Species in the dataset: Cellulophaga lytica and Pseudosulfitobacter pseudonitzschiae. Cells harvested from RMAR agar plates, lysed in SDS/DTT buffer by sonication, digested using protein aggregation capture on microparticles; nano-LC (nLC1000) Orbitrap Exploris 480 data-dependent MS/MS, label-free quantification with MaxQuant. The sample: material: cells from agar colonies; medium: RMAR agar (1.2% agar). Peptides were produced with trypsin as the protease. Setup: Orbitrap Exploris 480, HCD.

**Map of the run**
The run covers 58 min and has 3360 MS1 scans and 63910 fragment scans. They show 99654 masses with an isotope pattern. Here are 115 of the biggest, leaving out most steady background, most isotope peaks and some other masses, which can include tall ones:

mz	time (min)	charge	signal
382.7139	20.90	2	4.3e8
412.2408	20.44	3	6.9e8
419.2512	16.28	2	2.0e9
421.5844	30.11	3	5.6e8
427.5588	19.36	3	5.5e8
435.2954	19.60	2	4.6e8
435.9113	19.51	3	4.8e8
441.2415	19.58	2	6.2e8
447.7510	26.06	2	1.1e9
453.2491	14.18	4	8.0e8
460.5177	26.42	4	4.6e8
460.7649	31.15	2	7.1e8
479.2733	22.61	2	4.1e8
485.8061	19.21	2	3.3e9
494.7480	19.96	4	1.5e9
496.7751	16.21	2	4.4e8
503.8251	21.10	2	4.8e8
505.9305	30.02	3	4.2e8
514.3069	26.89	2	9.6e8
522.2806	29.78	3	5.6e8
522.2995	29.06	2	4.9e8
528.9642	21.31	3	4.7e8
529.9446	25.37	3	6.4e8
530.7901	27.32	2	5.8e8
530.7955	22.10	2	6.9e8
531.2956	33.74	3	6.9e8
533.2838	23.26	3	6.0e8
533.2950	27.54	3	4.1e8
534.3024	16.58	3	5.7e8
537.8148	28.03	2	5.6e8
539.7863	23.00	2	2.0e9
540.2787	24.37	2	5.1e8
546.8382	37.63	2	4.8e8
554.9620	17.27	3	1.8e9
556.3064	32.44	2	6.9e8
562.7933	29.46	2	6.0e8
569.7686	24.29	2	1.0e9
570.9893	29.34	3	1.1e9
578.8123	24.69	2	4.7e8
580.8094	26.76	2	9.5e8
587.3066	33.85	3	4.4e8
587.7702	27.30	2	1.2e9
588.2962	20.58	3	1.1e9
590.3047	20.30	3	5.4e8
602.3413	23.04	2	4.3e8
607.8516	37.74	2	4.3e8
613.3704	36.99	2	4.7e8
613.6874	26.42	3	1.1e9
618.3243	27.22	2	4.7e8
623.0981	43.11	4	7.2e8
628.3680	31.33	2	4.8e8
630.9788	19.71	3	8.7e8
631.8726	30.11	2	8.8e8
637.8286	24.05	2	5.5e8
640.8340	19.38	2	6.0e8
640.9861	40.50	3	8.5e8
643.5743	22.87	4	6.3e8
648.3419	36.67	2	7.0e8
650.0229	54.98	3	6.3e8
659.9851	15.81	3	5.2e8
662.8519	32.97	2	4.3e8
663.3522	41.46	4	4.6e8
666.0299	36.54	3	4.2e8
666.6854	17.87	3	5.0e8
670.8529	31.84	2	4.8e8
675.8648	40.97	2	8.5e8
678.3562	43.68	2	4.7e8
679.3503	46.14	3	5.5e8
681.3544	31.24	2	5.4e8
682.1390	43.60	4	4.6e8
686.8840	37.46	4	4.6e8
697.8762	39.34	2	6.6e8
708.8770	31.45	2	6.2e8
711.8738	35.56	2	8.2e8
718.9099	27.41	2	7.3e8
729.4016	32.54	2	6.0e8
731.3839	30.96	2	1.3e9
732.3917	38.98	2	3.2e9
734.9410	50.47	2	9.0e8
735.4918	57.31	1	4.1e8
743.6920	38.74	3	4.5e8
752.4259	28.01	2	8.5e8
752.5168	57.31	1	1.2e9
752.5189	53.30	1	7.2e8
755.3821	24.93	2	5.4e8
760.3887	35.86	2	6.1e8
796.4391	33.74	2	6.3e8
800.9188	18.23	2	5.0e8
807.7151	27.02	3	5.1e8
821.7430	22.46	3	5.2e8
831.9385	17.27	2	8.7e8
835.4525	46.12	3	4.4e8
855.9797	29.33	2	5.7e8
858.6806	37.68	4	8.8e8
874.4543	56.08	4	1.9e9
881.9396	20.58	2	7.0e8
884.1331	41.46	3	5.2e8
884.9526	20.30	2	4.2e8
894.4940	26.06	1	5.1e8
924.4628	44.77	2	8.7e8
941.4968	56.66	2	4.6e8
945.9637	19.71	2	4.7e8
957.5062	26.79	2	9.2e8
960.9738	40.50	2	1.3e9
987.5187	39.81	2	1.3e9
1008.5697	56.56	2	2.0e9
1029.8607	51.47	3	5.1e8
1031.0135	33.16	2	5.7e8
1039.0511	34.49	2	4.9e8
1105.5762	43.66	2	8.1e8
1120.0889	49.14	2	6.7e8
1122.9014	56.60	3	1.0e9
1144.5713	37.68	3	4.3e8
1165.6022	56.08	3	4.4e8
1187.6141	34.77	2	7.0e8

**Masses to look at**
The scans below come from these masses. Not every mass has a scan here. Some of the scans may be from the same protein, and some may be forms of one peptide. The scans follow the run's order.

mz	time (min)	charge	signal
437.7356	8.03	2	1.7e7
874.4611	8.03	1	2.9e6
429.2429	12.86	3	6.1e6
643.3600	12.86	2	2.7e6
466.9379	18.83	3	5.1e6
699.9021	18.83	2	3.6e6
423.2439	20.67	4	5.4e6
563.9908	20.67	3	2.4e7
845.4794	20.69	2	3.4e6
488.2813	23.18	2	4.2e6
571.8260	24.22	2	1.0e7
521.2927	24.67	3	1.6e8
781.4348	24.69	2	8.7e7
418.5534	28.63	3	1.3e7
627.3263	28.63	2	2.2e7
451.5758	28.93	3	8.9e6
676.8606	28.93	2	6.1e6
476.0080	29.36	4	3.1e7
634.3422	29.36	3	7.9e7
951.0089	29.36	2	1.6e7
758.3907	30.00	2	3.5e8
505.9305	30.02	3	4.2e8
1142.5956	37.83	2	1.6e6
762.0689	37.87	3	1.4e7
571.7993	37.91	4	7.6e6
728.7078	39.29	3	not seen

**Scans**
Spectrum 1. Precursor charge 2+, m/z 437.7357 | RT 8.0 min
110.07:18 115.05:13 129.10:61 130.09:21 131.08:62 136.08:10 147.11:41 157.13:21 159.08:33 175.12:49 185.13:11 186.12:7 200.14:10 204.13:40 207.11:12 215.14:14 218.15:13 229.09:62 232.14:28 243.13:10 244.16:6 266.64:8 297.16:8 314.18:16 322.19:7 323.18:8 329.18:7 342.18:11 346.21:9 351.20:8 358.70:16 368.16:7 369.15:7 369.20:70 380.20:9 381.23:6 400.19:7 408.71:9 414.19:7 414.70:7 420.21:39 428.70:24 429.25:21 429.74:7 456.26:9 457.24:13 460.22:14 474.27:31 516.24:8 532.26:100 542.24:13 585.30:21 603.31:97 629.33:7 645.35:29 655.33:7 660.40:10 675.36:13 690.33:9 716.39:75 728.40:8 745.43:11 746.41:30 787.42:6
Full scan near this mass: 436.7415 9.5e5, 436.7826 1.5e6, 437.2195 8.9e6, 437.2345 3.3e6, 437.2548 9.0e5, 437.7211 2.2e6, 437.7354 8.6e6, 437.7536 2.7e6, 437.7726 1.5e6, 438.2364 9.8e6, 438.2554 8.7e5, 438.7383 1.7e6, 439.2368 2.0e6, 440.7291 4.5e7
Rank 1: SAIEQQAK
ID confidence: 99%
Protein: Small ribosomal subunit protein bS18 (rpsR, F0RHN6)
Fragment annotation: [(147.11, "y1 +K"), (218.15, "y2 +A"), (346.21, "y3 +Q"), (474.27, "y4 +Q"), (603.31, "y5 +E"), (716.39, "y6 +I"), (358.70, "y6^2"), (159.08, "b2 +SA"), (129.10, "y1-H2O"), (130.09, "y1-NH3"), (200.14, "y2-H2O"), (329.18, "y3-NH3"), (456.26, "y4-H2O"), (457.24, "y4-NH3"), (585.30, "y5-H2O"), (131.08, "a2"), (244.16, "a3")]
Probably co-isolated: GGNLYHGR, charge 2, m/z 437.22; its peaks: b2 115.05, y1 175.12, b3 229.09, y2 232.14, b4 342.18, y3 369.20, y4 532.26, y5 645.35

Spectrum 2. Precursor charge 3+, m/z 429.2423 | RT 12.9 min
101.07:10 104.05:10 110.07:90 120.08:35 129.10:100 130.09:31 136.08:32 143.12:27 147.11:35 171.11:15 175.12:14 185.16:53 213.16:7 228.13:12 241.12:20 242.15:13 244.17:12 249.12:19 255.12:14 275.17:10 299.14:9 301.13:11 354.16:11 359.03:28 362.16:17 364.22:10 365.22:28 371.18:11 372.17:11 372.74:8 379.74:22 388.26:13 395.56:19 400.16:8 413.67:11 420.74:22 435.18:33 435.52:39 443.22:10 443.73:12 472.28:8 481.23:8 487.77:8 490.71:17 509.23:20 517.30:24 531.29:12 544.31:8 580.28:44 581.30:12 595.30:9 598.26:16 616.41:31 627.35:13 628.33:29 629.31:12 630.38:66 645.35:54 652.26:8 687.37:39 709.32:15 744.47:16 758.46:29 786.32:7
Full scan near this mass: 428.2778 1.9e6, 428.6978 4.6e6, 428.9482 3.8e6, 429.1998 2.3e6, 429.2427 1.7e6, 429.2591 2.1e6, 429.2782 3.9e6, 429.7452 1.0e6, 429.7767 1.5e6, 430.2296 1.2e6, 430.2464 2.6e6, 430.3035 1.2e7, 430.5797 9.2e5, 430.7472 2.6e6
Rank 1: TPLNIETNKQK
ID confidence: 80%
Protein: Small ribosomal subunit protein bS18 (rpsR, F0RHN6), if the peptide is right
Fragment annotation: [(147.11, "y1 +K"), (275.17, "y2 +Q"), (487.77, "y8^2"), (544.31, "y9^2 +L"), (395.56, "y10^3 +P"), (129.10, "y1-H2O"), (130.09, "y1-NH3"), (171.11, "a2"), (101.07, "imm(Q)")]

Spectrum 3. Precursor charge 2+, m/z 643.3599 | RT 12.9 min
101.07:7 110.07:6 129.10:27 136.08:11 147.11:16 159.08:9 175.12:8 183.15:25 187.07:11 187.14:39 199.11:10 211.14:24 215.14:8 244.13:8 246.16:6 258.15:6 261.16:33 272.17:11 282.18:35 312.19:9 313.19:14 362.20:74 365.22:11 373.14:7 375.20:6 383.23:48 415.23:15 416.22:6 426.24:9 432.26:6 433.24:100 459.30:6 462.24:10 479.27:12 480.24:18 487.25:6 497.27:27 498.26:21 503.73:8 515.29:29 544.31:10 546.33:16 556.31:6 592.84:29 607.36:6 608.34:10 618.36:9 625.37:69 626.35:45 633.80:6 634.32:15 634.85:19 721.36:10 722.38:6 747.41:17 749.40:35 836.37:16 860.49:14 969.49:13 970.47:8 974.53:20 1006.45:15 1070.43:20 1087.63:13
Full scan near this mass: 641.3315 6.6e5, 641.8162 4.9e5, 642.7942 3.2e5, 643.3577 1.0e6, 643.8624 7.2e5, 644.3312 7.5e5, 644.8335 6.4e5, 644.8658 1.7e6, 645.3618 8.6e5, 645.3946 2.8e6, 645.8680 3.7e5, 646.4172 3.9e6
Rank 1: TPLNIETNKQK
ID confidence: 99%
Protein: Small ribosomal subunit protein bS18 (rpsR, F0RHN6)
Fragment annotation: [(147.11, "y1 +K"), (618.36, "y5"), (747.41, "y6 +E"), (860.49, "y7 +I"), (974.53, "y8 +N"), (1087.63, "y9 +L"), (544.31, "y9^2"), (592.84, "y10^2 +P"), (199.11, "b2 +TP"), (312.19, "b3 +L"), (426.24, "b4 +N"), (129.10, "y1-H2O"), (258.15, "y2-NH3"), (497.27, "b9-H2O^2"), (634.85, "precursor-NH3^2"), (101.07, "imm(Q)")]

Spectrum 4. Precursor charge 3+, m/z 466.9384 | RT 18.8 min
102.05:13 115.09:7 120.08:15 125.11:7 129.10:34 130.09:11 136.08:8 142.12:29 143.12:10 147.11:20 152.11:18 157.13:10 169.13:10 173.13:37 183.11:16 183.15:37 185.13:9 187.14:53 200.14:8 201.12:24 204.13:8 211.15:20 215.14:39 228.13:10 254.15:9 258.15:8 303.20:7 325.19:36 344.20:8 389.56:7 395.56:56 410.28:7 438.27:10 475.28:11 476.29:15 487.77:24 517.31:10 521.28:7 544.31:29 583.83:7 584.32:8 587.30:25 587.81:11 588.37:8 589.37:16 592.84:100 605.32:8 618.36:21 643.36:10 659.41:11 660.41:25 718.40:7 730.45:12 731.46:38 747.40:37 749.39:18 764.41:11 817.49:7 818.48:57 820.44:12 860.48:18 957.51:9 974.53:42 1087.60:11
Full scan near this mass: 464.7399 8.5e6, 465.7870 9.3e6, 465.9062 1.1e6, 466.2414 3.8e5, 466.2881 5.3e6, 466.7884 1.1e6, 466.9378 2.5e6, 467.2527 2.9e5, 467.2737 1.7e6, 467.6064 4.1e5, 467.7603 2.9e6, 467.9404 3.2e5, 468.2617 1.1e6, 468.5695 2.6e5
Relative to scan 3, this peptide measures about 113.09 Da heavier. Recurring here: scan 3's y1, y5, y6, y7, y8, y9^2 and y10^2.
Rank 1: LTPLNIETNKQK
ID confidence: 99%
Protein: Small ribosomal subunit protein bS18 (rpsR, F0RHN6)
Fragment annotation: [(147.11, "y1 +K"), (517.31, "y4 +NKQ"), (618.36, "y5 +T"), (747.40, "y6 +E"), (860.48, "y7 +I"), (974.53, "y8 +N"), (487.77, "y8^2"), (544.31, "y9^2 +L"), (592.84, "y10^2 +P"), (395.56, "y10^3"), (643.36, "y11^2 +T"), (215.14, "b2 +LT"), (129.10, "y1-H2O"), (130.09, "y1-NH3"), (258.15, "y2-NH3"), (957.51, "y8-NH3"), (583.83, "y10-H2O^2"), (584.32, "y10-NH3^2"), (764.41, "b7-NH3"), (187.14, "a2"), (325.19, "int(PLN)"), (438.27, "int(PLNI)"), (102.05, "imm(E)")]

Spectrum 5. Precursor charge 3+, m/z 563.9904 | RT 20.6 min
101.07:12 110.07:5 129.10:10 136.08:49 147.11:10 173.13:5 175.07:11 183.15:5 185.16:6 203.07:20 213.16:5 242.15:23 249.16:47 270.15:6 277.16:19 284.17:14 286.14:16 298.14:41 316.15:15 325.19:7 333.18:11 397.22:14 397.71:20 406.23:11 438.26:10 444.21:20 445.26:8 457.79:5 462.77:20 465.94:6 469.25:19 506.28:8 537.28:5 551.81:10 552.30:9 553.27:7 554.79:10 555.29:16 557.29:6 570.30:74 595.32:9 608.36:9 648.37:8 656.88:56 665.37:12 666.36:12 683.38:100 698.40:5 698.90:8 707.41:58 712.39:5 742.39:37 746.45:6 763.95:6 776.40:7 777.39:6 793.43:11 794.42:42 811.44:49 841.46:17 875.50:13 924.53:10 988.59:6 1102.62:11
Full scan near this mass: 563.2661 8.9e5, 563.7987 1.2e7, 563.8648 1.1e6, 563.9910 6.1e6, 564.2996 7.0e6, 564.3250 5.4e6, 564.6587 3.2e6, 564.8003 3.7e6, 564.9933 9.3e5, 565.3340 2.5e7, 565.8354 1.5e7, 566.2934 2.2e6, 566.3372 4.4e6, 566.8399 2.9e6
Rank 1: YLTPLNIETNKQKK
ID confidence: 99%
Protein: Small ribosomal subunit protein bS18 (rpsR, F0RHN6)
Fragment annotation: [(147.11, "y1 +K"), (746.45, "y6"), (875.50, "y7 +E"), (988.59, "y8 +I"), (1102.62, "y9 +N"), (551.81, "y9^2"), (608.36, "y10^2 +L"), (656.88, "y11^2 +P"), (438.26, "y11^3"), (707.41, "y12^2 +T"), (763.95, "y13^2 +L"), (277.16, "b2 +YL"), (129.10, "y1-H2O"), (648.37, "y11-NH3^2"), (698.40, "y12-H2O^2"), (698.90, "y12-NH3^2"), (249.16, "a2"), (325.19, "int(PLN)"), (101.07, "imm(Q)"), (136.08, "imm(Y)")]
Probably co-isolated: GDIVFVDHPK, charge 2, m/z 563.80; its peaks: b3 286.14, y5 595.32, y6 742.39, y7 841.46

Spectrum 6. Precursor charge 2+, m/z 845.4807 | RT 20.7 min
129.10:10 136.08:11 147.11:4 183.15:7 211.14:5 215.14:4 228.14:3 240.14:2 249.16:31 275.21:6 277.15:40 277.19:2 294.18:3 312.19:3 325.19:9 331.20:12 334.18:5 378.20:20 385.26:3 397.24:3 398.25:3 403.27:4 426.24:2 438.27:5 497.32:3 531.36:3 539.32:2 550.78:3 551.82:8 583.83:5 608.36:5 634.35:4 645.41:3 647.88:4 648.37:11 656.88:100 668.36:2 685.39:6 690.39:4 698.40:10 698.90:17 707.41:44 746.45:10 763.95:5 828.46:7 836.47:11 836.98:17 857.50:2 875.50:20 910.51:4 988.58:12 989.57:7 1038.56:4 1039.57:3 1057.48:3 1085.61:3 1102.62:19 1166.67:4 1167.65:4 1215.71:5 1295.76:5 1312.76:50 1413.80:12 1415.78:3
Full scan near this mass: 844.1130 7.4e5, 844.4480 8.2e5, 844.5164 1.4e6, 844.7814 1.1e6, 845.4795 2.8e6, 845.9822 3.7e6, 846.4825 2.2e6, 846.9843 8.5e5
Same neutral mass as scan 5, at another charge and at about the same time. Recurring here: that scan's y7, y8, y9, y9^2, y10^2, y11^2, y12^2 and y13^2.
Rank 1: YLTPLNIETNKQKK
ID confidence: 99%
Protein: Small ribosomal subunit protein bS18 (rpsR, F0RHN6)
Fragment annotation: [(147.11, "y1 +K"), (275.21, "y2 +K"), (403.27, "y3 +Q"), (531.36, "y4 +K"), (645.41, "y5 +N"), (746.45, "y6 +T"), (875.50, "y7 +E"), (988.58, "y8 +I"), (1102.62, "y9 +N"), (551.82, "y9^2"), (1215.71, "y10 +L"), (608.36, "y10^2"), (1312.76, "y11 +P"), (656.88, "y11^2"), (1413.80, "y12 +T"), (707.41, "y12^2"), (763.95, "y13^2 +L"), (277.15, "b2 +YL"), (378.20, "b3 +T"), (129.10, "y1-H2O"), (385.26, "y3-H2O"), (647.88, "y11-H2O^2"), (648.37, "y11-NH3^2"), (698.40, "y12-H2O^2"), (698.90, "y12-NH3^2"), (249.16, "a2"), (836.47, "precursor-H2O^2"), (183.15, "int(PL-CO)"), (211.14, "int(PL)"), (215.14, "int(LT)"), (228.14, "int(LN)"), (294.18, "int(LTP-H2O)"), (312.19, "int(LTP)"), (325.19, "int(PLN)"), (426.24, "int(TPLN)"), (438.27, "int(PLNI)"), (668.36, "int(PLNIET)"), (136.08, "imm(Y)"), (836.98, "precursor-H2O^2 13C")]

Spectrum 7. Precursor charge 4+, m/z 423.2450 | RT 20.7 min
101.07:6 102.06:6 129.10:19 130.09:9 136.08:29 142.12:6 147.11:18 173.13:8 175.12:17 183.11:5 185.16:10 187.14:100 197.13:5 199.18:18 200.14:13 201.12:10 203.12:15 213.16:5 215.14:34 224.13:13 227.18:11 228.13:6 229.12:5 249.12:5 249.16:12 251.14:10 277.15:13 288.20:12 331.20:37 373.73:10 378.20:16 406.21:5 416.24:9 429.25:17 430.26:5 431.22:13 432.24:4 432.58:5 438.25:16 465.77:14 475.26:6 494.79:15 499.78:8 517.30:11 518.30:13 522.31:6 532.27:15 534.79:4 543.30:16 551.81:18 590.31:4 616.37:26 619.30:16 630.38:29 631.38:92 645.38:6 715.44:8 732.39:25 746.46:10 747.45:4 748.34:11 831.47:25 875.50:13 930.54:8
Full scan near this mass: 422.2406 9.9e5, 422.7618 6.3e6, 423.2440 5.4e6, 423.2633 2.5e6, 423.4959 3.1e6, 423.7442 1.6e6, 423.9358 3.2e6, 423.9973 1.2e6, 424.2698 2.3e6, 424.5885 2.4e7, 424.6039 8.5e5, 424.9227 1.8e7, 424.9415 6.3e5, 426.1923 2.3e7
Same neutral mass as scan 5, at another charge and at about the same time. Recurring here: scan 5's b2, y1, y6, y7 and y9^2.
Rank 1: YLTPLNIETNKQKK
ID confidence: 99%
Protein: Small ribosomal subunit protein bS18 (rpsR, F0RHN6)
Fragment annotation: [(147.11, "y1 +K"), (746.46, "y6"), (373.73, "y6^2"), (875.50, "y7 +E"), (438.25, "y7^2"), (494.79, "y8^2 +I"), (551.81, "y9^2 +N"), (277.15, "b2 +YL"), (378.20, "b3 +T"), (475.26, "b4 +P"), (129.10, "y1-H2O"), (130.09, "y1-NH3"), (429.25, "y7-H2O^2"), (543.30, "y9-NH3^2"), (249.16, "a2"), (101.07, "imm(Q)"), (102.06, "imm(E)"), (136.08, "imm(Y)")]

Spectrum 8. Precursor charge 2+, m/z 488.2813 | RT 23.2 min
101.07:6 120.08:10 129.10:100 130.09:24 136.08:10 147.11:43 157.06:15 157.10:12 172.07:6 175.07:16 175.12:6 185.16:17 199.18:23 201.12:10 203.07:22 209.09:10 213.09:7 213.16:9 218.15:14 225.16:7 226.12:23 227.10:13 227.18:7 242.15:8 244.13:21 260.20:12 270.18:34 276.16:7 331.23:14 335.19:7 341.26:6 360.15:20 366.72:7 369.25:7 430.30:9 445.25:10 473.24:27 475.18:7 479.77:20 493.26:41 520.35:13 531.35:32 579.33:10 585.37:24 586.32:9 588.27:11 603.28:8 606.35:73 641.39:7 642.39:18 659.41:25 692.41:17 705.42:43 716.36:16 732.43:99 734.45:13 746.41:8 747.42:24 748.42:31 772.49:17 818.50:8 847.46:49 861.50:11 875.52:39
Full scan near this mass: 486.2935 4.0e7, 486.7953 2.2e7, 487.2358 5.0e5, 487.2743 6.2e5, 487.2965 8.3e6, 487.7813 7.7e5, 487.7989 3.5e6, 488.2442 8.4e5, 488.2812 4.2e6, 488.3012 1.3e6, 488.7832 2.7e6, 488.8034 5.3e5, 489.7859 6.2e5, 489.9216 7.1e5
Rank 1: KDPDFLIK
ID confidence: 99%
Protein: Small ribosomal subunit protein bS18 (rpsR, F0RHN6)
Fragment annotation: [(147.11, "y1 +K"), (260.20, "y2 +I"), (520.35, "y4 +FL"), (732.43, "y6 +PD"), (366.72, "y6^2"), (847.46, "y7 +D"), (244.13, "b2 +KD"), (603.28, "b5 +PDF"), (716.36, "b6 +L"), (129.10, "y1-H2O"), (130.09, "y1-NH3"), (226.12, "b2-H2O"), (227.10, "b2-NH3"), (479.77, "precursor-NH3^2"), (360.15, "int(PDF)"), (473.24, "int(PDFL)"), (475.18, "int(DPDF)"), (586.32, "int(PDFLI)"), (120.08, "imm(F)")]

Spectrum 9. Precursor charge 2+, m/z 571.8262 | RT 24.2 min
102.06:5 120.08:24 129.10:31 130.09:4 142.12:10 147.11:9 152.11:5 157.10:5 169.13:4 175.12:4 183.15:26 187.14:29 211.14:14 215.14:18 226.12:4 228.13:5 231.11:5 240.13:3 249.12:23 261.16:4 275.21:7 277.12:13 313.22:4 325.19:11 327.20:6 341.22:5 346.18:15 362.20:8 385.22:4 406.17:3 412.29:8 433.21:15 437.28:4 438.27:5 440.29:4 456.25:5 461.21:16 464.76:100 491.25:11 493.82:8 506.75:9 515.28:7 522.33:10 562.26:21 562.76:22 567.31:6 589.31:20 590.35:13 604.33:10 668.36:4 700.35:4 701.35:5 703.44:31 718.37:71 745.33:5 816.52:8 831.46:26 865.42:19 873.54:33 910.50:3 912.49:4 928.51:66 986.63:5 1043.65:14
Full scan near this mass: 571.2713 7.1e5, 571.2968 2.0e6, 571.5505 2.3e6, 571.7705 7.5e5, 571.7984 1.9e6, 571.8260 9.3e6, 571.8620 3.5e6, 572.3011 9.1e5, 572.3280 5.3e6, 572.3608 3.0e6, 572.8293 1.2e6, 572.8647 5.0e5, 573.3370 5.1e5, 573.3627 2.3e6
Relative to scan 4, this peptide measures about 256.16 Da lighter. Shared peaks include scan 4's b2 and y1. Shifted by that mass, divided by the ion's charge: scan 4's y4 to 261.16 (y2 here), y5 to 362.20 (y3 here), y7 to 604.33 (y5 here), y8 to 718.37 (y6 here), y10^2 to 464.76 (y8^2 here).
Rank 1: LTPLNIETNK
ID confidence: 99%
Protein: Small ribosomal subunit protein bS18 (rpsR, F0RHN6)
Fragment annotation: [(147.11, "y1 +K"), (261.16, "y2 +N"), (362.20, "y3 +T"), (604.33, "y5 +IE"), (718.37, "y6 +N"), (831.46, "y7 +L"), (928.51, "y8 +P"), (464.76, "y8^2"), (515.28, "y9^2 +T"), (215.14, "b2 +LT"), (129.10, "y1-H2O"), (130.09, "y1-NH3"), (701.35, "y6-NH3"), (910.50, "y8-H2O"), (456.25, "y8-NH3^2"), (187.14, "a2"), (183.15, "int(PL-CO)"), (211.14, "int(PL)"), (228.13, "int(LN)"), (325.19, "int(PLN)"), (341.22, "int(LNI)"), (438.27, "int(PLNI)"), (567.31, "int(PLNIE)"), (668.36, "int(PLNIET)"), (102.06, "imm(E)")]

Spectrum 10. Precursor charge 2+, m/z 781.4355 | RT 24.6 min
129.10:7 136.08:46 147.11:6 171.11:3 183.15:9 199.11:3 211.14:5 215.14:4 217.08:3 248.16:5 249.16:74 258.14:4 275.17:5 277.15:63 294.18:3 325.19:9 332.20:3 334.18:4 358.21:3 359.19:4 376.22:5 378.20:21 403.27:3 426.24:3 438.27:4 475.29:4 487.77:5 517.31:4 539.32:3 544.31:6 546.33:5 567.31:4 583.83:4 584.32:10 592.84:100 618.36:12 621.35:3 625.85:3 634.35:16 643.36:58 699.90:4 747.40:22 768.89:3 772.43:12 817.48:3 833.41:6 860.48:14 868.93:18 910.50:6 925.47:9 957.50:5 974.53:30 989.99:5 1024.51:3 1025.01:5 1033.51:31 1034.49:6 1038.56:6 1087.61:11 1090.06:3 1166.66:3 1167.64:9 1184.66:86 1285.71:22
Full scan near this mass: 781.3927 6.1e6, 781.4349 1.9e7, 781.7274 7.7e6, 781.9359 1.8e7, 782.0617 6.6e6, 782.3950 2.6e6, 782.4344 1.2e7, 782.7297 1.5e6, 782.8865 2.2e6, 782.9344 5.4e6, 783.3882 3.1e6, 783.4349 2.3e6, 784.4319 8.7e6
Against scan 6, the neutral mass is about 128.09 Da lighter. Recurring here: that scan's b2, b3 and y1. Moved by the same mass: scan 6's y3 to 275.17 (y2 here), y4 to 403.27 (y3 here), y5 to 517.31 (y4 here), y6 to 618.36 (y5 here), y7 to 747.40 (y6 here).
Rank 1: YLTPLNIETNKQK
ID confidence: 99%
Protein: Small ribosomal subunit protein bS18 (rpsR, F0RHN6)
Fragment annotation: [(147.11, "y1 +K"), (275.17, "y2 +Q"), (403.27, "y3 +K"), (517.31, "y4 +N"), (618.36, "y5 +T"), (747.40, "y6 +E"), (860.48, "y7 +I"), (974.53, "y8 +N"), (487.77, "y8^2"), (1087.61, "y9 +L"), (544.31, "y9^2"), (1184.66, "y10 +P"), (592.84, "y10^2"), (1285.71, "y11 +T"), (643.36, "y11^2"), (699.90, "y12^2 +L"), (277.15, "b2 +YL"), (378.20, "b3 +T"), (129.10, "y1-H2O"), (258.14, "y2-NH3"), (957.50, "y8-NH3"), (1166.66, "y10-H2O"), (1167.64, "y10-NH3"), (583.83, "y10-H2O^2"), (584.32, "y10-NH3^2"), (634.35, "y11-H2O^2"), (249.16, "a2"), (772.43, "precursor-H2O^2"), (171.11, "int(TP-CO)"), (183.15, "int(PL-CO)"), (199.11, "int(TP)"), (211.14, "int(PL)"), (215.14, "int(LT)"), (325.19, "int(PLN)"), (426.24, "int(TPLN)"), (438.27, "int(PLNI)"), (567.31, "int(PLNIE)"), (136.08, "imm(Y)")]

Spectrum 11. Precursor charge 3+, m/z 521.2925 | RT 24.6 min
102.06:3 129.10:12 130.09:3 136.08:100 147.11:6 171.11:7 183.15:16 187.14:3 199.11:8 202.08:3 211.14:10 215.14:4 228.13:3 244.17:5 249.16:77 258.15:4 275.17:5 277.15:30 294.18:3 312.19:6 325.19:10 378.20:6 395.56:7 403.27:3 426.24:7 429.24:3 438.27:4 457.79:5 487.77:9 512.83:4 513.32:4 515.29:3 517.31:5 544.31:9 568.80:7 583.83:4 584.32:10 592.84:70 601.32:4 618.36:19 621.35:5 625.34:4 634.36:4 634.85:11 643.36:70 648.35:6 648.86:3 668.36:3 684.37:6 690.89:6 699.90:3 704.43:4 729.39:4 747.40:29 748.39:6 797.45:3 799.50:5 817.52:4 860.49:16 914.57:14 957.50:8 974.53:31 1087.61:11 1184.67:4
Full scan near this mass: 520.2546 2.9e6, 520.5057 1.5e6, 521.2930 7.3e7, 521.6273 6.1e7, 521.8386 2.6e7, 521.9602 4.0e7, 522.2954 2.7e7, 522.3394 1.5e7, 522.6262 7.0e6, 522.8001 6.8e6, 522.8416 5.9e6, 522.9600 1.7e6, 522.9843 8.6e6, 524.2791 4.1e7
The same neutral mass as scan 10, at another charge and at about the same time. Recurring here: scan 10's y8, y8^2, y9, y9^2, y10, y10^2, y11^2 and y12^2.
Rank 1: YLTPLNIETNKQK
ID confidence: 99%
Protein: Small ribosomal subunit protein bS18 (rpsR, F0RHN6)
Fragment annotation: [(147.11, "y1 +K"), (275.17, "y2 +Q"), (403.27, "y3 +K"), (517.31, "y4 +N"), (618.36, "y5 +T"), (747.40, "y6 +E"), (860.49, "y7 +I"), (974.53, "y8 +N"), (487.77, "y8^2"), (1087.61, "y9 +L"), (544.31, "y9^2"), (1184.67, "y10 +P"), (592.84, "y10^2"), (395.56, "y10^3"), (643.36, "y11^2 +T"), (429.24, "y11^3"), (699.90, "y12^2 +L"), (277.15, "b2 +YL"), (378.20, "b3 +T"), (129.10, "y1-H2O"), (130.09, "y1-NH3"), (258.15, "y2-NH3"), (729.39, "y6-H2O"), (957.50, "y8-NH3"), (583.83, "y10-H2O^2"), (584.32, "y10-NH3^2"), (634.36, "y11-H2O^2"), (634.85, "y11-NH3^2"), (690.89, "y12-H2O^2"), (684.37, "b6-H2O"), (797.45, "b7-H2O"), (249.16, "a2"), (515.29, "precursor-H2O^3"), (171.11, "int(TP-CO)"), (183.15, "int(PL-CO)"), (187.14, "int(LT-CO)"), (199.11, "int(TP)"), (211.14, "int(PL)"), (215.14, "int(LT)"), (228.13, "int(LN)"), (294.18, "int(LTP-H2O)"), (312.19, "int(LTP)"), (325.19, "int(PLN)"), (426.24, "int(TPLN)"), (438.27, "int(PLNI)"), (668.36, "int(PLNIET)"), (102.06, "imm(E)"), (136.08, "imm(Y)")]

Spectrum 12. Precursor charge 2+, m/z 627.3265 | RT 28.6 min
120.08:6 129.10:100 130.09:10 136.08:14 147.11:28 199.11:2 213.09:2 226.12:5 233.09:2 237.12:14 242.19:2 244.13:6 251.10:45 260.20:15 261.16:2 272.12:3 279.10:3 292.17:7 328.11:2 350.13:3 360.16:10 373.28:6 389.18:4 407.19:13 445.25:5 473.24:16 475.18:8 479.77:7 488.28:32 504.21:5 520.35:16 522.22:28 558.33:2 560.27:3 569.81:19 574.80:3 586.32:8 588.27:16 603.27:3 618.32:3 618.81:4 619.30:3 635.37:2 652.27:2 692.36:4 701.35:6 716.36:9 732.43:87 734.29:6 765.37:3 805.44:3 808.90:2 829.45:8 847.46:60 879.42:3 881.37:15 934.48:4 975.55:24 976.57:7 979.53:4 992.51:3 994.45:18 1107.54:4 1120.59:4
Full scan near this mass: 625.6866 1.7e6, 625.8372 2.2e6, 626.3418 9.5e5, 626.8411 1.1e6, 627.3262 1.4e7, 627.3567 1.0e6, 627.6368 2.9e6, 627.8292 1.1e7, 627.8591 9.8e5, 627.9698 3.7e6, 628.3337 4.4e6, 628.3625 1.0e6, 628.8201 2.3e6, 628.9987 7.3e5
Against scan 8, this peptide measures about 278.09 Da heavier. The peaks in common include scan 8's y1, y2, y4, y6 and y7. Shifted by that mass: that scan's b2 to 522.22 (b4 here), b5 to 881.37 (b7 here), b6 to 994.45 (b8 here).
Rank 1: DYKDPDFLIK
ID confidence: 99%
Protein: Small ribosomal subunit protein bS18 (rpsR, F0RHN6)
Fragment annotation: [(147.11, "y1 +K"), (260.20, "y2 +I"), (373.28, "y3 +L"), (520.35, "y4 +F"), (635.37, "y5 +D"), (732.43, "y6 +P"), (847.46, "y7 +D"), (975.55, "y8 +K"), (488.28, "y8^2"), (569.81, "y9^2 +Y"), (279.10, "b2 +DY"), (407.19, "b3 +K"), (522.22, "b4 +D"), (734.29, "b6 +PD"), (881.37, "b7 +F"), (994.45, "b8 +L"), (1107.54, "b9 +I"), (129.10, "y1-H2O"), (130.09, "y1-NH3"), (242.19, "y2-H2O"), (829.45, "y7-H2O"), (479.77, "y8-NH3^2"), (389.18, "b3-H2O"), (504.21, "b4-H2O"), (251.10, "a2"), (618.32, "precursor-H2O^2"), (618.81, "precursor-NH3^2"), (213.09, "int(DP)"), (244.13, "int(KD)"), (261.16, "int(FL)"), (292.17, "int(YK)"), (328.11, "int(DPD)"), (360.16, "int(PDF)"), (473.24, "int(PDFL)"), (475.18, "int(DPDF)"), (586.32, "int(PDFLI)"), (120.08, "imm(F)"), (136.08, "imm(Y)")]

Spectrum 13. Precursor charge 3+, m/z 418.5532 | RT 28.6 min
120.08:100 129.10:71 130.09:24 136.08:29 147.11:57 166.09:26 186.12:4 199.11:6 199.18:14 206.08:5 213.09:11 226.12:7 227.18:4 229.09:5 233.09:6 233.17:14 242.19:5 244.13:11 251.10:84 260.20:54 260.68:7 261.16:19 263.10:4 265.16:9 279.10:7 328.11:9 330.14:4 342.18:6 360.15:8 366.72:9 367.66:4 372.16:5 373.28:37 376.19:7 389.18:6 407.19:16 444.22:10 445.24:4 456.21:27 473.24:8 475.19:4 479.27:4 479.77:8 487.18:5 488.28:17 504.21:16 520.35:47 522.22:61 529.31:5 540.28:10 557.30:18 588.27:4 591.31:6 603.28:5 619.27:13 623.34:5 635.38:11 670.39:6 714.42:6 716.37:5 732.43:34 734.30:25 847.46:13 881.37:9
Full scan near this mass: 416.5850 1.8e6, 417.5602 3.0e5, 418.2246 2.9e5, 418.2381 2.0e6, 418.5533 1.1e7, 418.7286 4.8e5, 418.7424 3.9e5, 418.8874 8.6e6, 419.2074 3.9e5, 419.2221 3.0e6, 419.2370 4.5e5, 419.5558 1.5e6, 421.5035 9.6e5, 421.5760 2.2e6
The same neutral mass as scan 12, in a different charge state and at about the same time. Recurring here: that scan's y1, y2, y3, y4, y5, y6, y7 and y8^2.
Rank 1: DYKDPDFLIK
ID confidence: 99%
Protein: Small ribosomal subunit protein bS18 (rpsR, F0RHN6)
Fragment annotation: [(147.11, "y1 +K"), (260.20, "y2 +I"), (373.28, "y3 +L"), (520.35, "y4 +F"), (260.68, "y4^2"), (635.38, "y5 +D"), (732.43, "y6 +P"), (366.72, "y6^2"), (847.46, "y7 +D"), (488.28, "y8^2 +K"), (279.10, "b2 +DY"), (407.19, "b3 +K"), (522.22, "b4 +D"), (619.27, "b5 +P"), (734.30, "b6 +D"), (367.66, "b6^2"), (881.37, "b7 +F"), (129.10, "y1-H2O"), (130.09, "y1-NH3"), (242.19, "y2-H2O"), (714.42, "y6-H2O"), (479.27, "y8-H2O^2"), (479.77, "y8-NH3^2"), (389.18, "b3-H2O"), (504.21, "b4-H2O"), (251.10, "a2"), (199.18, "int(LI-CO)"), (213.09, "int(DP)"), (227.18, "int(LI)"), (233.17, "int(FL-CO)"), (244.13, "int(KD)"), (261.16, "int(FL)"), (263.10, "int(DF)"), (328.11, "int(DPD)"), (360.15, "int(PDF)"), (376.19, "int(DFL)"), (456.21, "int(KDPD)"), (473.24, "int(PDFL)"), (475.19, "int(DPDF)"), (120.08, "imm(F)"), (136.08, "imm(Y)")]

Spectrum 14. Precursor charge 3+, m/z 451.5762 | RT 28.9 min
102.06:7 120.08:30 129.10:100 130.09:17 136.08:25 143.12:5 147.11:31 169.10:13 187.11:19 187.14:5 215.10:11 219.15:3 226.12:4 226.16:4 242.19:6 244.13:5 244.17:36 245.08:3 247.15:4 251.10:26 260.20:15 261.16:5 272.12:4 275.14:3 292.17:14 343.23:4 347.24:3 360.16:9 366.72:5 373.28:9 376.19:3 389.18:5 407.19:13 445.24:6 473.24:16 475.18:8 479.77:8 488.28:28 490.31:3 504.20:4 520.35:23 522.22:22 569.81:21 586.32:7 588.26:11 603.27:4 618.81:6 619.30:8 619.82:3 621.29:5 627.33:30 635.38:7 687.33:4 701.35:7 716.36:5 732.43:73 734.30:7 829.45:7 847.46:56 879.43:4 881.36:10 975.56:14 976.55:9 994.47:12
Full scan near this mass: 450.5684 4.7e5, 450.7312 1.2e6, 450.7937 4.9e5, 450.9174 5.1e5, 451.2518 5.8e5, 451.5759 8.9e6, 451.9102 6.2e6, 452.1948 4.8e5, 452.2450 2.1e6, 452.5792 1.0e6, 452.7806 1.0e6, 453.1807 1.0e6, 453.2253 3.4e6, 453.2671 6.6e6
Against scan 12, this peptide measures about 99.07 Da heavier. Recurring here: scan 12's y3, y4, y5, y6, y7, y8, y8^2 and y9^2. Shifted by that mass: scan 12's b4 to 621.29 (b5 here).
Rank 1: VDYKDPDFLIK
ID confidence: 99%
Protein: Small ribosomal subunit protein bS18 (rpsR, F0RHN6)
Fragment annotation: [(147.11, "y1 +K"), (260.20, "y2 +I"), (373.28, "y3 +L"), (187.14, "y3^2"), (520.35, "y4 +F"), (635.38, "y5 +D"), (732.43, "y6 +P"), (366.72, "y6^2"), (847.46, "y7 +D"), (975.56, "y8 +K"), (488.28, "y8^2"), (569.81, "y9^2 +Y"), (627.33, "y10^2 +D"), (215.10, "b2 +VD"), (621.29, "b5 +YKD"), (129.10, "y1-H2O"), (130.09, "y1-NH3"), (242.19, "y2-H2O"), (829.45, "y7-H2O"), (479.77, "y8-NH3^2"), (618.81, "y10-NH3^2"), (360.16, "b3-H2O"), (603.27, "b5-H2O"), (187.11, "a2"), (244.13, "int(KD)"), (261.16, "int(FL)"), (292.17, "int(YK)"), (376.19, "int(DFL)"), (407.19, "int(DYK)"), (473.24, "int(PDFL)"), (475.18, "int(DPDF)"), (522.22, "int(DYKD)"), (586.32, "int(PDFLI)"), (120.08, "imm(F)"), (136.08, "imm(Y)")]

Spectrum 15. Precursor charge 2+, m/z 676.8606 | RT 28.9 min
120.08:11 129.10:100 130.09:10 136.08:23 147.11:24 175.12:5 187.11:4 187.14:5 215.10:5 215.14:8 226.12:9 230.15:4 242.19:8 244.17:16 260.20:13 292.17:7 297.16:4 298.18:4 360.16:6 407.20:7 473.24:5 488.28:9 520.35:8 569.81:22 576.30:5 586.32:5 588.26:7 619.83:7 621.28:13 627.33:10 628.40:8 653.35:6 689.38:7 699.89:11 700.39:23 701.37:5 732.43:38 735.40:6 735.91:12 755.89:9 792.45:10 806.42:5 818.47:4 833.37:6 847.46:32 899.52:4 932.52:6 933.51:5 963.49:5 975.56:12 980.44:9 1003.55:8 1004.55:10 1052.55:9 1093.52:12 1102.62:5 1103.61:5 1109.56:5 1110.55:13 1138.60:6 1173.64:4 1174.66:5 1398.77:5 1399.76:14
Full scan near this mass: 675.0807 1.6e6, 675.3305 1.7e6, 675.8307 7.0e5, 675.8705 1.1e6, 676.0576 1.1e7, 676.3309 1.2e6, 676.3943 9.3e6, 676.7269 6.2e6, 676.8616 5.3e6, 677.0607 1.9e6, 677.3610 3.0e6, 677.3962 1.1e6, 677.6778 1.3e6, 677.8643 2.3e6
Same neutral mass as scan 14, at another charge and at about the same time. Shared peaks include that scan's y2, y4, y6, y7, y8, y8^2, y9^2 and y10^2.
Rank 1: VDYKDPDFLIK
ID confidence: 99%
Protein: Small ribosomal subunit protein bS18 (rpsR, F0RHN6)
Fragment annotation: [(147.11, "y1 +K"), (260.20, "y2 +I"), (520.35, "y4 +FL"), (732.43, "y6 +PD"), (847.46, "y7 +D"), (975.56, "y8 +K"), (488.28, "y8^2"), (1138.60, "y9 +Y"), (569.81, "y9^2"), (627.33, "y10^2 +D"), (215.10, "b2 +VD"), (621.28, "b5 +YKD"), (833.37, "b7 +PD"), (980.44, "b8 +F"), (1093.52, "b9 +L"), (129.10, "y1-H2O"), (130.09, "y1-NH3"), (242.19, "y2-H2O"), (360.16, "b3-H2O"), (187.11, "a2"), (407.20, "int(DYK)"), (473.24, "int(PDFL)"), (586.32, "int(PDFLI)"), (120.08, "imm(F)"), (136.08, "imm(Y)")]

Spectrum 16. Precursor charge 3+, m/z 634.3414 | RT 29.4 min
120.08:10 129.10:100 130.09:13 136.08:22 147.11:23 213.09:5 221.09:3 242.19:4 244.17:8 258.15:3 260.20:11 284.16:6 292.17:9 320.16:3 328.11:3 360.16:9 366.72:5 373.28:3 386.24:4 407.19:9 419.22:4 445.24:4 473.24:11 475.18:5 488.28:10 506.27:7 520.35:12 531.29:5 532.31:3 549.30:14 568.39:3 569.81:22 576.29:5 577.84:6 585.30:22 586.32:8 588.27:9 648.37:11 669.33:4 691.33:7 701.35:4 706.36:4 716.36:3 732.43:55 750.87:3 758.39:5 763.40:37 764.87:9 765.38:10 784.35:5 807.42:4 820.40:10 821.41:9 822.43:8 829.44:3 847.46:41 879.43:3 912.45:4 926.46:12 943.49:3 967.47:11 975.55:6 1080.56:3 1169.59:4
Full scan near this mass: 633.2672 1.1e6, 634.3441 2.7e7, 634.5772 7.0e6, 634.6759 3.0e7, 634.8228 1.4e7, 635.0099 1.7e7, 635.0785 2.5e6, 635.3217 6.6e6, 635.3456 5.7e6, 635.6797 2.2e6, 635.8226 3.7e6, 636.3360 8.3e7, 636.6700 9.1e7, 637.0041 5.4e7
Against scan 14, the neutral mass is about 548.30 Da heavier. Shared peaks include scan 14's y3, y4, y6, y6^2, y7, y8, y8^2 and y9^2. Moved by the same mass: that scan's b2 to 763.40 (b7 here), b5 to 1169.59 (b10 here).
Rank 1: SGIKYVDYKDPDFLIK
ID confidence: 99%
Protein: Small ribosomal subunit protein bS18 (rpsR, F0RHN6)
Fragment annotation: [(147.11, "y1 +K"), (260.20, "y2 +I"), (373.28, "y3 +L"), (520.35, "y4 +F"), (732.43, "y6 +PD"), (366.72, "y6^2"), (847.46, "y7 +D"), (975.55, "y8 +K"), (488.28, "y8^2"), (569.81, "y9^2 +Y"), (758.39, "y12^2 +YVD"), (822.43, "y13^2 +K"), (586.32, "y14^3 +I"), (258.15, "b3 +SGI"), (386.24, "b4 +K"), (549.30, "b5 +Y"), (648.37, "b6 +V"), (763.40, "b7 +D"), (926.46, "b8 +Y"), (1169.59, "b10 +KD"), (585.30, "b10^2"), (691.33, "b12^2 +PD"), (764.87, "b13^2 +F"), (821.41, "b14^2 +L"), (129.10, "y1-H2O"), (130.09, "y1-NH3"), (242.19, "y2-H2O"), (829.44, "y7-H2O"), (531.29, "b5-H2O"), (576.29, "b10-H2O^2"), (213.09, "int(DP)"), (292.17, "int(KY)"), (328.11, "int(DPD)"), (360.16, "int(PDF)"), (407.19, "int(DYK)"), (473.24, "int(PDFL)"), (475.18, "int(DPDF)"), (120.08, "imm(F)"), (136.08, "imm(Y)"), (765.38, "b13^2 13C")]

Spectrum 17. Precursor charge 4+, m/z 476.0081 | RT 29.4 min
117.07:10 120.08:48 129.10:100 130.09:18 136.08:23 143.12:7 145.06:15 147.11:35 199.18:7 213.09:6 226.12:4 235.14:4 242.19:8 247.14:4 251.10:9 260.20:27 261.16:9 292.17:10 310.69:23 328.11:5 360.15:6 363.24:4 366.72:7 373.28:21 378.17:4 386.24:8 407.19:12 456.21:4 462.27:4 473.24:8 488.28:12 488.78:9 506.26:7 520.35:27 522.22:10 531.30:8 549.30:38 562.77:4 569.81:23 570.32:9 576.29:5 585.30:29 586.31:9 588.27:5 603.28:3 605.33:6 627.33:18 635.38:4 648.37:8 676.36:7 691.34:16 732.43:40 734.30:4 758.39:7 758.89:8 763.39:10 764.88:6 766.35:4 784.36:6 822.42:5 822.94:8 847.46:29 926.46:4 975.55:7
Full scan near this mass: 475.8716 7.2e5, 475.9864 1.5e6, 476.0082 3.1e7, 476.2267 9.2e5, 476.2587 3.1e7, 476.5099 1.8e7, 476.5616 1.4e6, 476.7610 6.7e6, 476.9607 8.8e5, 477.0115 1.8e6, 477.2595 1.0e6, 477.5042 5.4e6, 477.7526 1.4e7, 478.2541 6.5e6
Same neutral mass as scan 16, in a different charge state and at about the same time. Shared peaks include scan 16's y4, y6, y6^2, y7, y8, y8^2, y9^2 and y12^2.
Rank 1: SGIKYVDYKDPDFLIK
ID confidence: 99%
Protein: Small ribosomal subunit protein bS18 (rpsR, F0RHN6)
Fragment annotation: [(147.11, "y1 +K"), (260.20, "y2 +I"), (373.28, "y3 +L"), (520.35, "y4 +F"), (635.38, "y5 +D"), (732.43, "y6 +P"), (366.72, "y6^2"), (847.46, "y7 +D"), (975.55, "y8 +K"), (488.28, "y8^2"), (569.81, "y9^2 +Y"), (627.33, "y10^2 +D"), (758.39, "y12^2 +YV"), (605.33, "y15^3 +GIK"), (145.06, "b2 +SG"), (386.24, "b4 +IK"), (549.30, "b5 +Y"), (648.37, "b6 +V"), (763.39, "b7 +D"), (926.46, "b8 +Y"), (585.30, "b10^2 +KD"), (691.34, "b12^2 +PD"), (764.88, "b13^2 +F"), (129.10, "y1-H2O"), (130.09, "y1-NH3"), (242.19, "y2-H2O"), (531.30, "b5-H2O"), (576.29, "b10-H2O^2"), (117.07, "a2"), (213.09, "int(DP)"), (261.16, "int(FL)"), (292.17, "int(KY)"), (328.11, "int(DPD)"), (360.15, "int(PDF)"), (378.17, "int(YVD)"), (407.19, "int(DYK)"), (456.21, "int(KDPD)"), (462.27, "int(GIKY)"), (473.24, "int(PDFL)"), (506.26, "int(KYVD)"), (522.22, "int(DYKD)"), (120.08, "imm(F)"), (136.08, "imm(Y)"), (758.89, "y12^2 13C")]

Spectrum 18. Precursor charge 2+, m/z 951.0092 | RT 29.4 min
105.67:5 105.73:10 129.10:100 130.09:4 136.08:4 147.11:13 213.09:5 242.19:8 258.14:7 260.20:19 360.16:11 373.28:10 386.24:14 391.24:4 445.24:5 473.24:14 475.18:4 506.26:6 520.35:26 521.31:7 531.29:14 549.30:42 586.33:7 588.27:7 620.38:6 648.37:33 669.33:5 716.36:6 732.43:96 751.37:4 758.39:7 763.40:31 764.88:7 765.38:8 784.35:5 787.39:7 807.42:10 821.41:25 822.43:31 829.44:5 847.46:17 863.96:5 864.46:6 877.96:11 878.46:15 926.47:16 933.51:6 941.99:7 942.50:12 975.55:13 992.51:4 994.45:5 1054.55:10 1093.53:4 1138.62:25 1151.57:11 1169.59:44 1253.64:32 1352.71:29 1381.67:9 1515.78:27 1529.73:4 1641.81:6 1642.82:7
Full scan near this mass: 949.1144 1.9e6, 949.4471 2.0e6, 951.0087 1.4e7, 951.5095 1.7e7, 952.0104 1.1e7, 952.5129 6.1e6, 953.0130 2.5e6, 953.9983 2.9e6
The same neutral mass as scan 17, in a different charge state and at about the same time. Shared peaks include that scan's y1, y2, y3, y4, y6, y7, y8 and y12^2.
Rank 1: SGIKYVDYKDPDFLIK
ID confidence: 99%
Protein: Small ribosomal subunit protein bS18 (rpsR, F0RHN6)
Fragment annotation: [(147.11, "y1 +K"), (260.20, "y2 +I"), (373.28, "y3 +L"), (520.35, "y4 +F"), (732.43, "y6 +PD"), (847.46, "y7 +D"), (975.55, "y8 +K"), (1138.62, "y9 +Y"), (1253.64, "y10 +D"), (1352.71, "y11 +V"), (1515.78, "y12 +Y"), (758.39, "y12^2"), (822.43, "y13^2 +K"), (258.14, "b3 +SGI"), (386.24, "b4 +K"), (549.30, "b5 +Y"), (648.37, "b6 +V"), (763.40, "b7 +D"), (926.47, "b8 +Y"), (1054.55, "b9 +K"), (1169.59, "b10 +D"), (1381.67, "b12 +PD"), (764.88, "b13^2 +F"), (1641.81, "b14 +L"), (821.41, "b14^2"), (877.96, "b15^2 +I"), (129.10, "y1-H2O"), (130.09, "y1-NH3"), (242.19, "y2-H2O"), (829.44, "y7-H2O"), (531.29, "b5-H2O"), (1151.57, "b10-H2O"), (521.31, "a5"), (620.38, "a6"), (942.50, "precursor-NH3^2"), (213.09, "int(DP)"), (360.16, "int(PDF)"), (391.24, "int(KYV)"), (473.24, "int(PDFL)"), (506.26, "int(KYVD)"), (586.33, "int(PDFLI)"), (136.08, "imm(Y)"), (765.38, "b13^2 13C"), (878.46, "b15^2 13C"), (1642.82, "b14 13C")]

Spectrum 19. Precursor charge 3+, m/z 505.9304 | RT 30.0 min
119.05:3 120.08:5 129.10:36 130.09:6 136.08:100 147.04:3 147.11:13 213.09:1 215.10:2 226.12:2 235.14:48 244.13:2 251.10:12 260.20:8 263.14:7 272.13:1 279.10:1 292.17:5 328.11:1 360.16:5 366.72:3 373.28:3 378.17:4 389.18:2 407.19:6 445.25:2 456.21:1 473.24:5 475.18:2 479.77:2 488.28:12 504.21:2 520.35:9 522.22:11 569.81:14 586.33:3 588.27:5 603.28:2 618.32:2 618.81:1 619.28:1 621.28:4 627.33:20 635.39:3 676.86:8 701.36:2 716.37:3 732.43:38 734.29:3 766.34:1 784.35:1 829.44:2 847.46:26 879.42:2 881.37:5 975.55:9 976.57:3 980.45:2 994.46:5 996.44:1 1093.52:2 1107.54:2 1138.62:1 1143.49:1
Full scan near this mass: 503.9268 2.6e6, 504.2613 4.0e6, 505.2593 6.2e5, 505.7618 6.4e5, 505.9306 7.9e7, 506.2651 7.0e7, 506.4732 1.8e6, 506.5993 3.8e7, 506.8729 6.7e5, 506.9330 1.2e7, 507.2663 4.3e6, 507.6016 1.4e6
Compared with scan 14, this peptide measures about 163.06 Da heavier. Shared peaks include that scan's y4, y6, y6^2, y7, y8, y8^2, y9^2 and y10^2. Shifted by that mass: that scan's b2 to 378.17 (b3 here), b5 to 784.35 (b6 here).
Rank 1: YVDYKDPDFLIK
ID confidence: 99%
Protein: Small ribosomal subunit protein bS18 (rpsR, F0RHN6)
Fragment annotation: [(147.11, "y1 +K"), (260.20, "y2 +I"), (373.28, "y3 +L"), (520.35, "y4 +F"), (732.43, "y6 +PD"), (366.72, "y6^2"), (847.46, "y7 +D"), (975.55, "y8 +K"), (488.28, "y8^2"), (1138.62, "y9 +Y"), (569.81, "y9^2"), (627.33, "y10^2 +D"), (676.86, "y11^2 +V"), (263.14, "b2 +YV"), (378.17, "b3 +D"), (784.35, "b6 +YKD"), (996.44, "b8 +PD"), (1143.49, "b9 +F"), (129.10, "y1-H2O"), (130.09, "y1-NH3"), (829.44, "y7-H2O"), (479.77, "y8-NH3^2"), (618.32, "y10-H2O^2"), (618.81, "y10-NH3^2"), (360.16, "b3-H2O"), (766.34, "b6-H2O"), (235.14, "a2"), (213.09, "int(DP)"), (215.10, "int(VD)"), (244.13, "int(KD)"), (251.10, "int(DY-CO)"), (279.10, "int(DY)"), (292.17, "int(YK)"), (328.11, "int(DPD)"), (407.19, "int(DYK)"), (456.21, "int(KDPD)"), (473.24, "int(PDFL)"), (475.18, "int(DPDF)"), (522.22, "int(DYKD)"), (586.33, "int(PDFLI)"), (120.08, "imm(F)"), (136.08, "imm(Y)")]

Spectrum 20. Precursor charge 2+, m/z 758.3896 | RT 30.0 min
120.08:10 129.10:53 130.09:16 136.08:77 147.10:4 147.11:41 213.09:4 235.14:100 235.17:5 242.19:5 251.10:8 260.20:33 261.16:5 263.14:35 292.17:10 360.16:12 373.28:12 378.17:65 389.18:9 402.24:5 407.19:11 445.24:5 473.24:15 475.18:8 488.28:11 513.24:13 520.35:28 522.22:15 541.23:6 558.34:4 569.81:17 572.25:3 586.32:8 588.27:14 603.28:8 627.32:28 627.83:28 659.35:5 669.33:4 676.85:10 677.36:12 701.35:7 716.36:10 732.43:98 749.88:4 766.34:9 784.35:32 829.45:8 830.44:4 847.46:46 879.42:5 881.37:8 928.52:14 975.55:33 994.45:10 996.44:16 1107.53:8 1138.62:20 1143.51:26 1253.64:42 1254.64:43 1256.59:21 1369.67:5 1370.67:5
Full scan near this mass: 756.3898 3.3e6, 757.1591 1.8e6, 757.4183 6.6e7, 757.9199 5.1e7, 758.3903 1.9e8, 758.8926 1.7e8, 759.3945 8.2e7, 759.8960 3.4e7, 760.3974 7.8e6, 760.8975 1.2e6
The same neutral mass as scan 19, at another charge and at about the same time. Recurring here: that scan's y6, y7, y8, y8^2, y9, y9^2, y10^2 and y11^2.
Rank 1: YVDYKDPDFLIK
ID confidence: 99%
Protein: Small ribosomal subunit protein bS18 (rpsR, F0RHN6)
Fragment annotation: [(147.11, "y1 +K"), (260.20, "y2 +I"), (373.28, "y3 +L"), (520.35, "y4 +F"), (732.43, "y6 +PD"), (847.46, "y7 +D"), (975.55, "y8 +K"), (488.28, "y8^2"), (1138.62, "y9 +Y"), (569.81, "y9^2"), (1253.64, "y10 +D"), (627.32, "y10^2"), (676.85, "y11^2 +V"), (263.14, "b2 +YV"), (378.17, "b3 +D"), (541.23, "b4 +Y"), (669.33, "b5 +K"), (784.35, "b6 +D"), (996.44, "b8 +PD"), (1143.51, "b9 +F"), (572.25, "b9^2"), (1256.59, "b10 +L"), (1369.67, "b11 +I"), (129.10, "y1-H2O"), (130.09, "y1-NH3"), (242.19, "y2-H2O"), (829.45, "y7-H2O"), (830.44, "y7-NH3"), (360.16, "b3-H2O"), (766.34, "b6-H2O"), (235.14, "a2"), (513.24, "a4"), (749.88, "precursor-NH3^2"), (213.09, "int(DP)"), (261.16, "int(FL)"), (292.17, "int(YK)"), (407.19, "int(DYK)"), (473.24, "int(PDFL)"), (475.18, "int(DPDF)"), (522.22, "int(DYKD)"), (586.32, "int(PDFLI)"), (120.08, "imm(F)"), (136.08, "imm(Y)"), (627.83, "y10^2 13C"), (677.36, "y11^2 13C"), (1254.64, "y10 13C"), (1370.67, "b11 13C")]

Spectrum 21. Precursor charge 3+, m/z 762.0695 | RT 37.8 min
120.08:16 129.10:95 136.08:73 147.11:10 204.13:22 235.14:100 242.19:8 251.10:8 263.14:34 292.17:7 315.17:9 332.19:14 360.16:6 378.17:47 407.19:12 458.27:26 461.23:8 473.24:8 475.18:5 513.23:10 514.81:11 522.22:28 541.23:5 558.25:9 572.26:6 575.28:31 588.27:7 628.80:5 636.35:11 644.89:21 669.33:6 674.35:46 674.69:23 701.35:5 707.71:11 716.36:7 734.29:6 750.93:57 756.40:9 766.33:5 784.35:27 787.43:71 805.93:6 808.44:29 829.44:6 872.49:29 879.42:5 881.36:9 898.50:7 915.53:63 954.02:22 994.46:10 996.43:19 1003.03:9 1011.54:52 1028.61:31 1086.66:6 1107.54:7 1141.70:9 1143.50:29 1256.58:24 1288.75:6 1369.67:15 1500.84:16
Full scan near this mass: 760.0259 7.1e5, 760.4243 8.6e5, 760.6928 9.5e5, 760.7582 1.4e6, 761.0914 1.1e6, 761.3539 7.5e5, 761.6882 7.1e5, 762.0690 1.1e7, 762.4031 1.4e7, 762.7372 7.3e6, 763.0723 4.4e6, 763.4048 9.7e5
Against scan 19, the neutral mass is about 768.42 Da heavier. The peaks in common include that scan's b2, b3, b6, b8, b9 and y1. Moved by the same mass, divided by the ion's charge: that scan's y2 to 1028.61 (y9 here), y3 to 1141.70 (y10 here), y4 to 1288.75 (y11 here), y6 to 1500.84 (y13 here), y6^2 to 750.93 (y13^2 here).
Rank 1: YVDYKDPDFLIKLVNEQGK
ID confidence: 99%
Protein: Small ribosomal subunit protein bS18 (rpsR, F0RHN6)
Fragment annotation: [(147.11, "y1 +K"), (204.13, "y2 +G"), (332.19, "y3 +Q"), (461.23, "y4 +E"), (575.28, "y5 +N"), (674.35, "y6 +V"), (787.43, "y7 +L"), (915.53, "y8 +K"), (458.27, "y8^2"), (1028.61, "y9 +I"), (514.81, "y9^2"), (1141.70, "y10 +L"), (1288.75, "y11 +F"), (644.89, "y11^2"), (1500.84, "y13 +PD"), (750.93, "y13^2"), (808.44, "y14^2 +D"), (872.49, "y15^2 +K"), (954.02, "y16^2 +Y"), (636.35, "y16^3"), (1011.54, "y17^2 +D"), (674.69, "y17^3"), (707.71, "y18^3 +V"), (263.14, "b2 +YV"), (378.17, "b3 +D"), (541.23, "b4 +Y"), (784.35, "b6 +KD"), (996.43, "b8 +PD"), (1143.50, "b9 +F"), (572.26, "b9^2"), (1256.58, "b10 +L"), (628.80, "b10^2"), (1369.67, "b11 +I"), (805.93, "b13^2 +KL"), (129.10, "y1-H2O"), (315.17, "y3-NH3"), (558.25, "y5-NH3"), (898.50, "y8-NH3"), (360.16, "b3-H2O"), (235.14, "a2"), (513.23, "a4"), (756.40, "precursor-NH3^3"), (242.19, "int(IK)"), (292.17, "int(YK)"), (407.19, "int(DYK)"), (473.24, "int(PDFL)"), (475.18, "int(DPDF)"), (522.22, "int(DYKD)"), (120.08, "imm(F)"), (136.08, "imm(Y)")]

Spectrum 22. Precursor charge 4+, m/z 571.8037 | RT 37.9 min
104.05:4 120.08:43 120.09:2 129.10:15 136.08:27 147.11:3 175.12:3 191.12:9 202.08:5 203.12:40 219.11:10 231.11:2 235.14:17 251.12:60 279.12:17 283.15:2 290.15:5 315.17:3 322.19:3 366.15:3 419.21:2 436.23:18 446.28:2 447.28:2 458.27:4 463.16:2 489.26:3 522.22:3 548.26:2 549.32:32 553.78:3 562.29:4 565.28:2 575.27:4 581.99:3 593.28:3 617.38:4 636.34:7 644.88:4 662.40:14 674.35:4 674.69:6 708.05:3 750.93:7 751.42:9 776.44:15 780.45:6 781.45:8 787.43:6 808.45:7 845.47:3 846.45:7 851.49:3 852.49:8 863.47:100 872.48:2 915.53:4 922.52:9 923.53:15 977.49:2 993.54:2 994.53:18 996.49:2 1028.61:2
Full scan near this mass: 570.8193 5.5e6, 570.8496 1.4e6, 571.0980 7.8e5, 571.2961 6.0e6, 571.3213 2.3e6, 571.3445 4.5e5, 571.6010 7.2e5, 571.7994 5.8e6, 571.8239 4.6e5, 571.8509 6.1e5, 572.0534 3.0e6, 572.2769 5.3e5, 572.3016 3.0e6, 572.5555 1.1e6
Same neutral mass as scan 21, at another charge and at about the same time. Recurring here: scan 21's y8^2, y9, y11^2, y13^2, y14^2, y15^2, y16^3 and y17^3.
Rank 1: YVDYKDPDFLIKLVNEQGK
ID confidence: 99%
Protein: Small ribosomal subunit protein bS18 (rpsR, F0RHN6)
Fragment annotation: [(147.11, "y1 +K"), (575.27, "y5"), (674.35, "y6 +V"), (787.43, "y7 +L"), (915.53, "y8 +K"), (458.27, "y8^2"), (1028.61, "y9 +I"), (644.88, "y11^2 +FL"), (750.93, "y13^2 +PD"), (808.45, "y14^2 +D"), (872.48, "y15^2 +K"), (581.99, "y15^3"), (636.34, "y16^3 +Y"), (674.69, "y17^3 +D"), (129.10, "y1-H2O"), (315.17, "y3-NH3"), (863.47, "y15-H2O^2"), (846.45, "b14-H2O^2"), (235.14, "a2"), (522.22, "int(DYKD)"), (120.08, "imm(F)"), (136.08, "imm(Y)"), (751.42, "y13^2 13C")]
Probably co-isolated: FMSNLLNFR, charge 2, m/z 571.30; its peaks: y1 175.12, b2 279.12, y2 322.19, b3 366.15, y3 436.23, y4 549.32, b5 593.28, y5 662.40, y6 776.44

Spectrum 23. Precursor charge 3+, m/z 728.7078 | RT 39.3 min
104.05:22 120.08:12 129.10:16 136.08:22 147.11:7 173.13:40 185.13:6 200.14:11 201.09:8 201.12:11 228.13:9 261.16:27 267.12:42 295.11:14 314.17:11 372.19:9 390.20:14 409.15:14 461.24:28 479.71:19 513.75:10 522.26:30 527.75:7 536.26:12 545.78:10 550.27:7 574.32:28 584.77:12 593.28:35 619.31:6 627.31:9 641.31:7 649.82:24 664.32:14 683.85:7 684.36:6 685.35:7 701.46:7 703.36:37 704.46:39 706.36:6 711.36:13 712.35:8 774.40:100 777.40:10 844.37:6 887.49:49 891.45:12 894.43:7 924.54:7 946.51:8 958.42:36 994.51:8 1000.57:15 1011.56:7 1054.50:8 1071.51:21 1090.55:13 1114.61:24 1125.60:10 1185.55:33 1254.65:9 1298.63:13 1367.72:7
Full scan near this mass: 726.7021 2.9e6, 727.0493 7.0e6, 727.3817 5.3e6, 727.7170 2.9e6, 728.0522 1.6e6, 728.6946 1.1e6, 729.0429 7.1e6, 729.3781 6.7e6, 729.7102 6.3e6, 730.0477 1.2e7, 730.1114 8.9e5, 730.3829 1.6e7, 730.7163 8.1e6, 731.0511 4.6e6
Rank 1: no reliable match

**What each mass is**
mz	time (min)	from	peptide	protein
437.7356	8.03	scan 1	SAIEQQAK	rpsR
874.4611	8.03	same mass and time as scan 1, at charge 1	SAIEQQAK	rpsR
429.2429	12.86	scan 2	TPLNIETNKQK (uncertain)	rpsR, if the peptide is right
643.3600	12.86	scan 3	TPLNIETNKQK	rpsR
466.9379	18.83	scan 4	LTPLNIETNKQK	rpsR
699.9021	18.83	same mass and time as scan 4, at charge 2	LTPLNIETNKQK	rpsR
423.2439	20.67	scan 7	YLTPLNIETNKQKK	rpsR
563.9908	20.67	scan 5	YLTPLNIETNKQKK	rpsR
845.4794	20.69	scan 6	YLTPLNIETNKQKK	rpsR
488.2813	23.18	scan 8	KDPDFLIK	rpsR
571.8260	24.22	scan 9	LTPLNIETNK	rpsR
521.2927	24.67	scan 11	YLTPLNIETNKQK	rpsR
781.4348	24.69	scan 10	YLTPLNIETNKQK	rpsR
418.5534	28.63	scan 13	DYKDPDFLIK	rpsR
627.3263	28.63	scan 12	DYKDPDFLIK	rpsR
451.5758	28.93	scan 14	VDYKDPDFLIK	rpsR
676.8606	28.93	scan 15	VDYKDPDFLIK	rpsR
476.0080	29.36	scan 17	SGIKYVDYKDPDFLIK	rpsR
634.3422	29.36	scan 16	SGIKYVDYKDPDFLIK	rpsR
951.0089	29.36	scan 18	SGIKYVDYKDPDFLIK	rpsR
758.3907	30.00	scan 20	YVDYKDPDFLIK	rpsR
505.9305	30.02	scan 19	YVDYKDPDFLIK	rpsR
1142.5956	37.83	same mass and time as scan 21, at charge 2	YVDYKDPDFLIKLVNEQGK	rpsR
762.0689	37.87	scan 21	YVDYKDPDFLIKLVNEQGK	rpsR
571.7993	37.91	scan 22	YVDYKDPDFLIKLVNEQGK	rpsR
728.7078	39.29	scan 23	no label	-

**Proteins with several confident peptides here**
- Scans 1, 3, 4, 5, 6, 7, 8, 9, 10, 11, 12, 13, 14, 15, 16, 17, 18, 19, 20, 21 and 22: 12 peptides of Small ribosomal subunit protein bS18 (rpsR, F0RHN6). These scans cover residues 2-9, 18-31 and 38-60 of its 98 residues. Scan 2 may belong here too.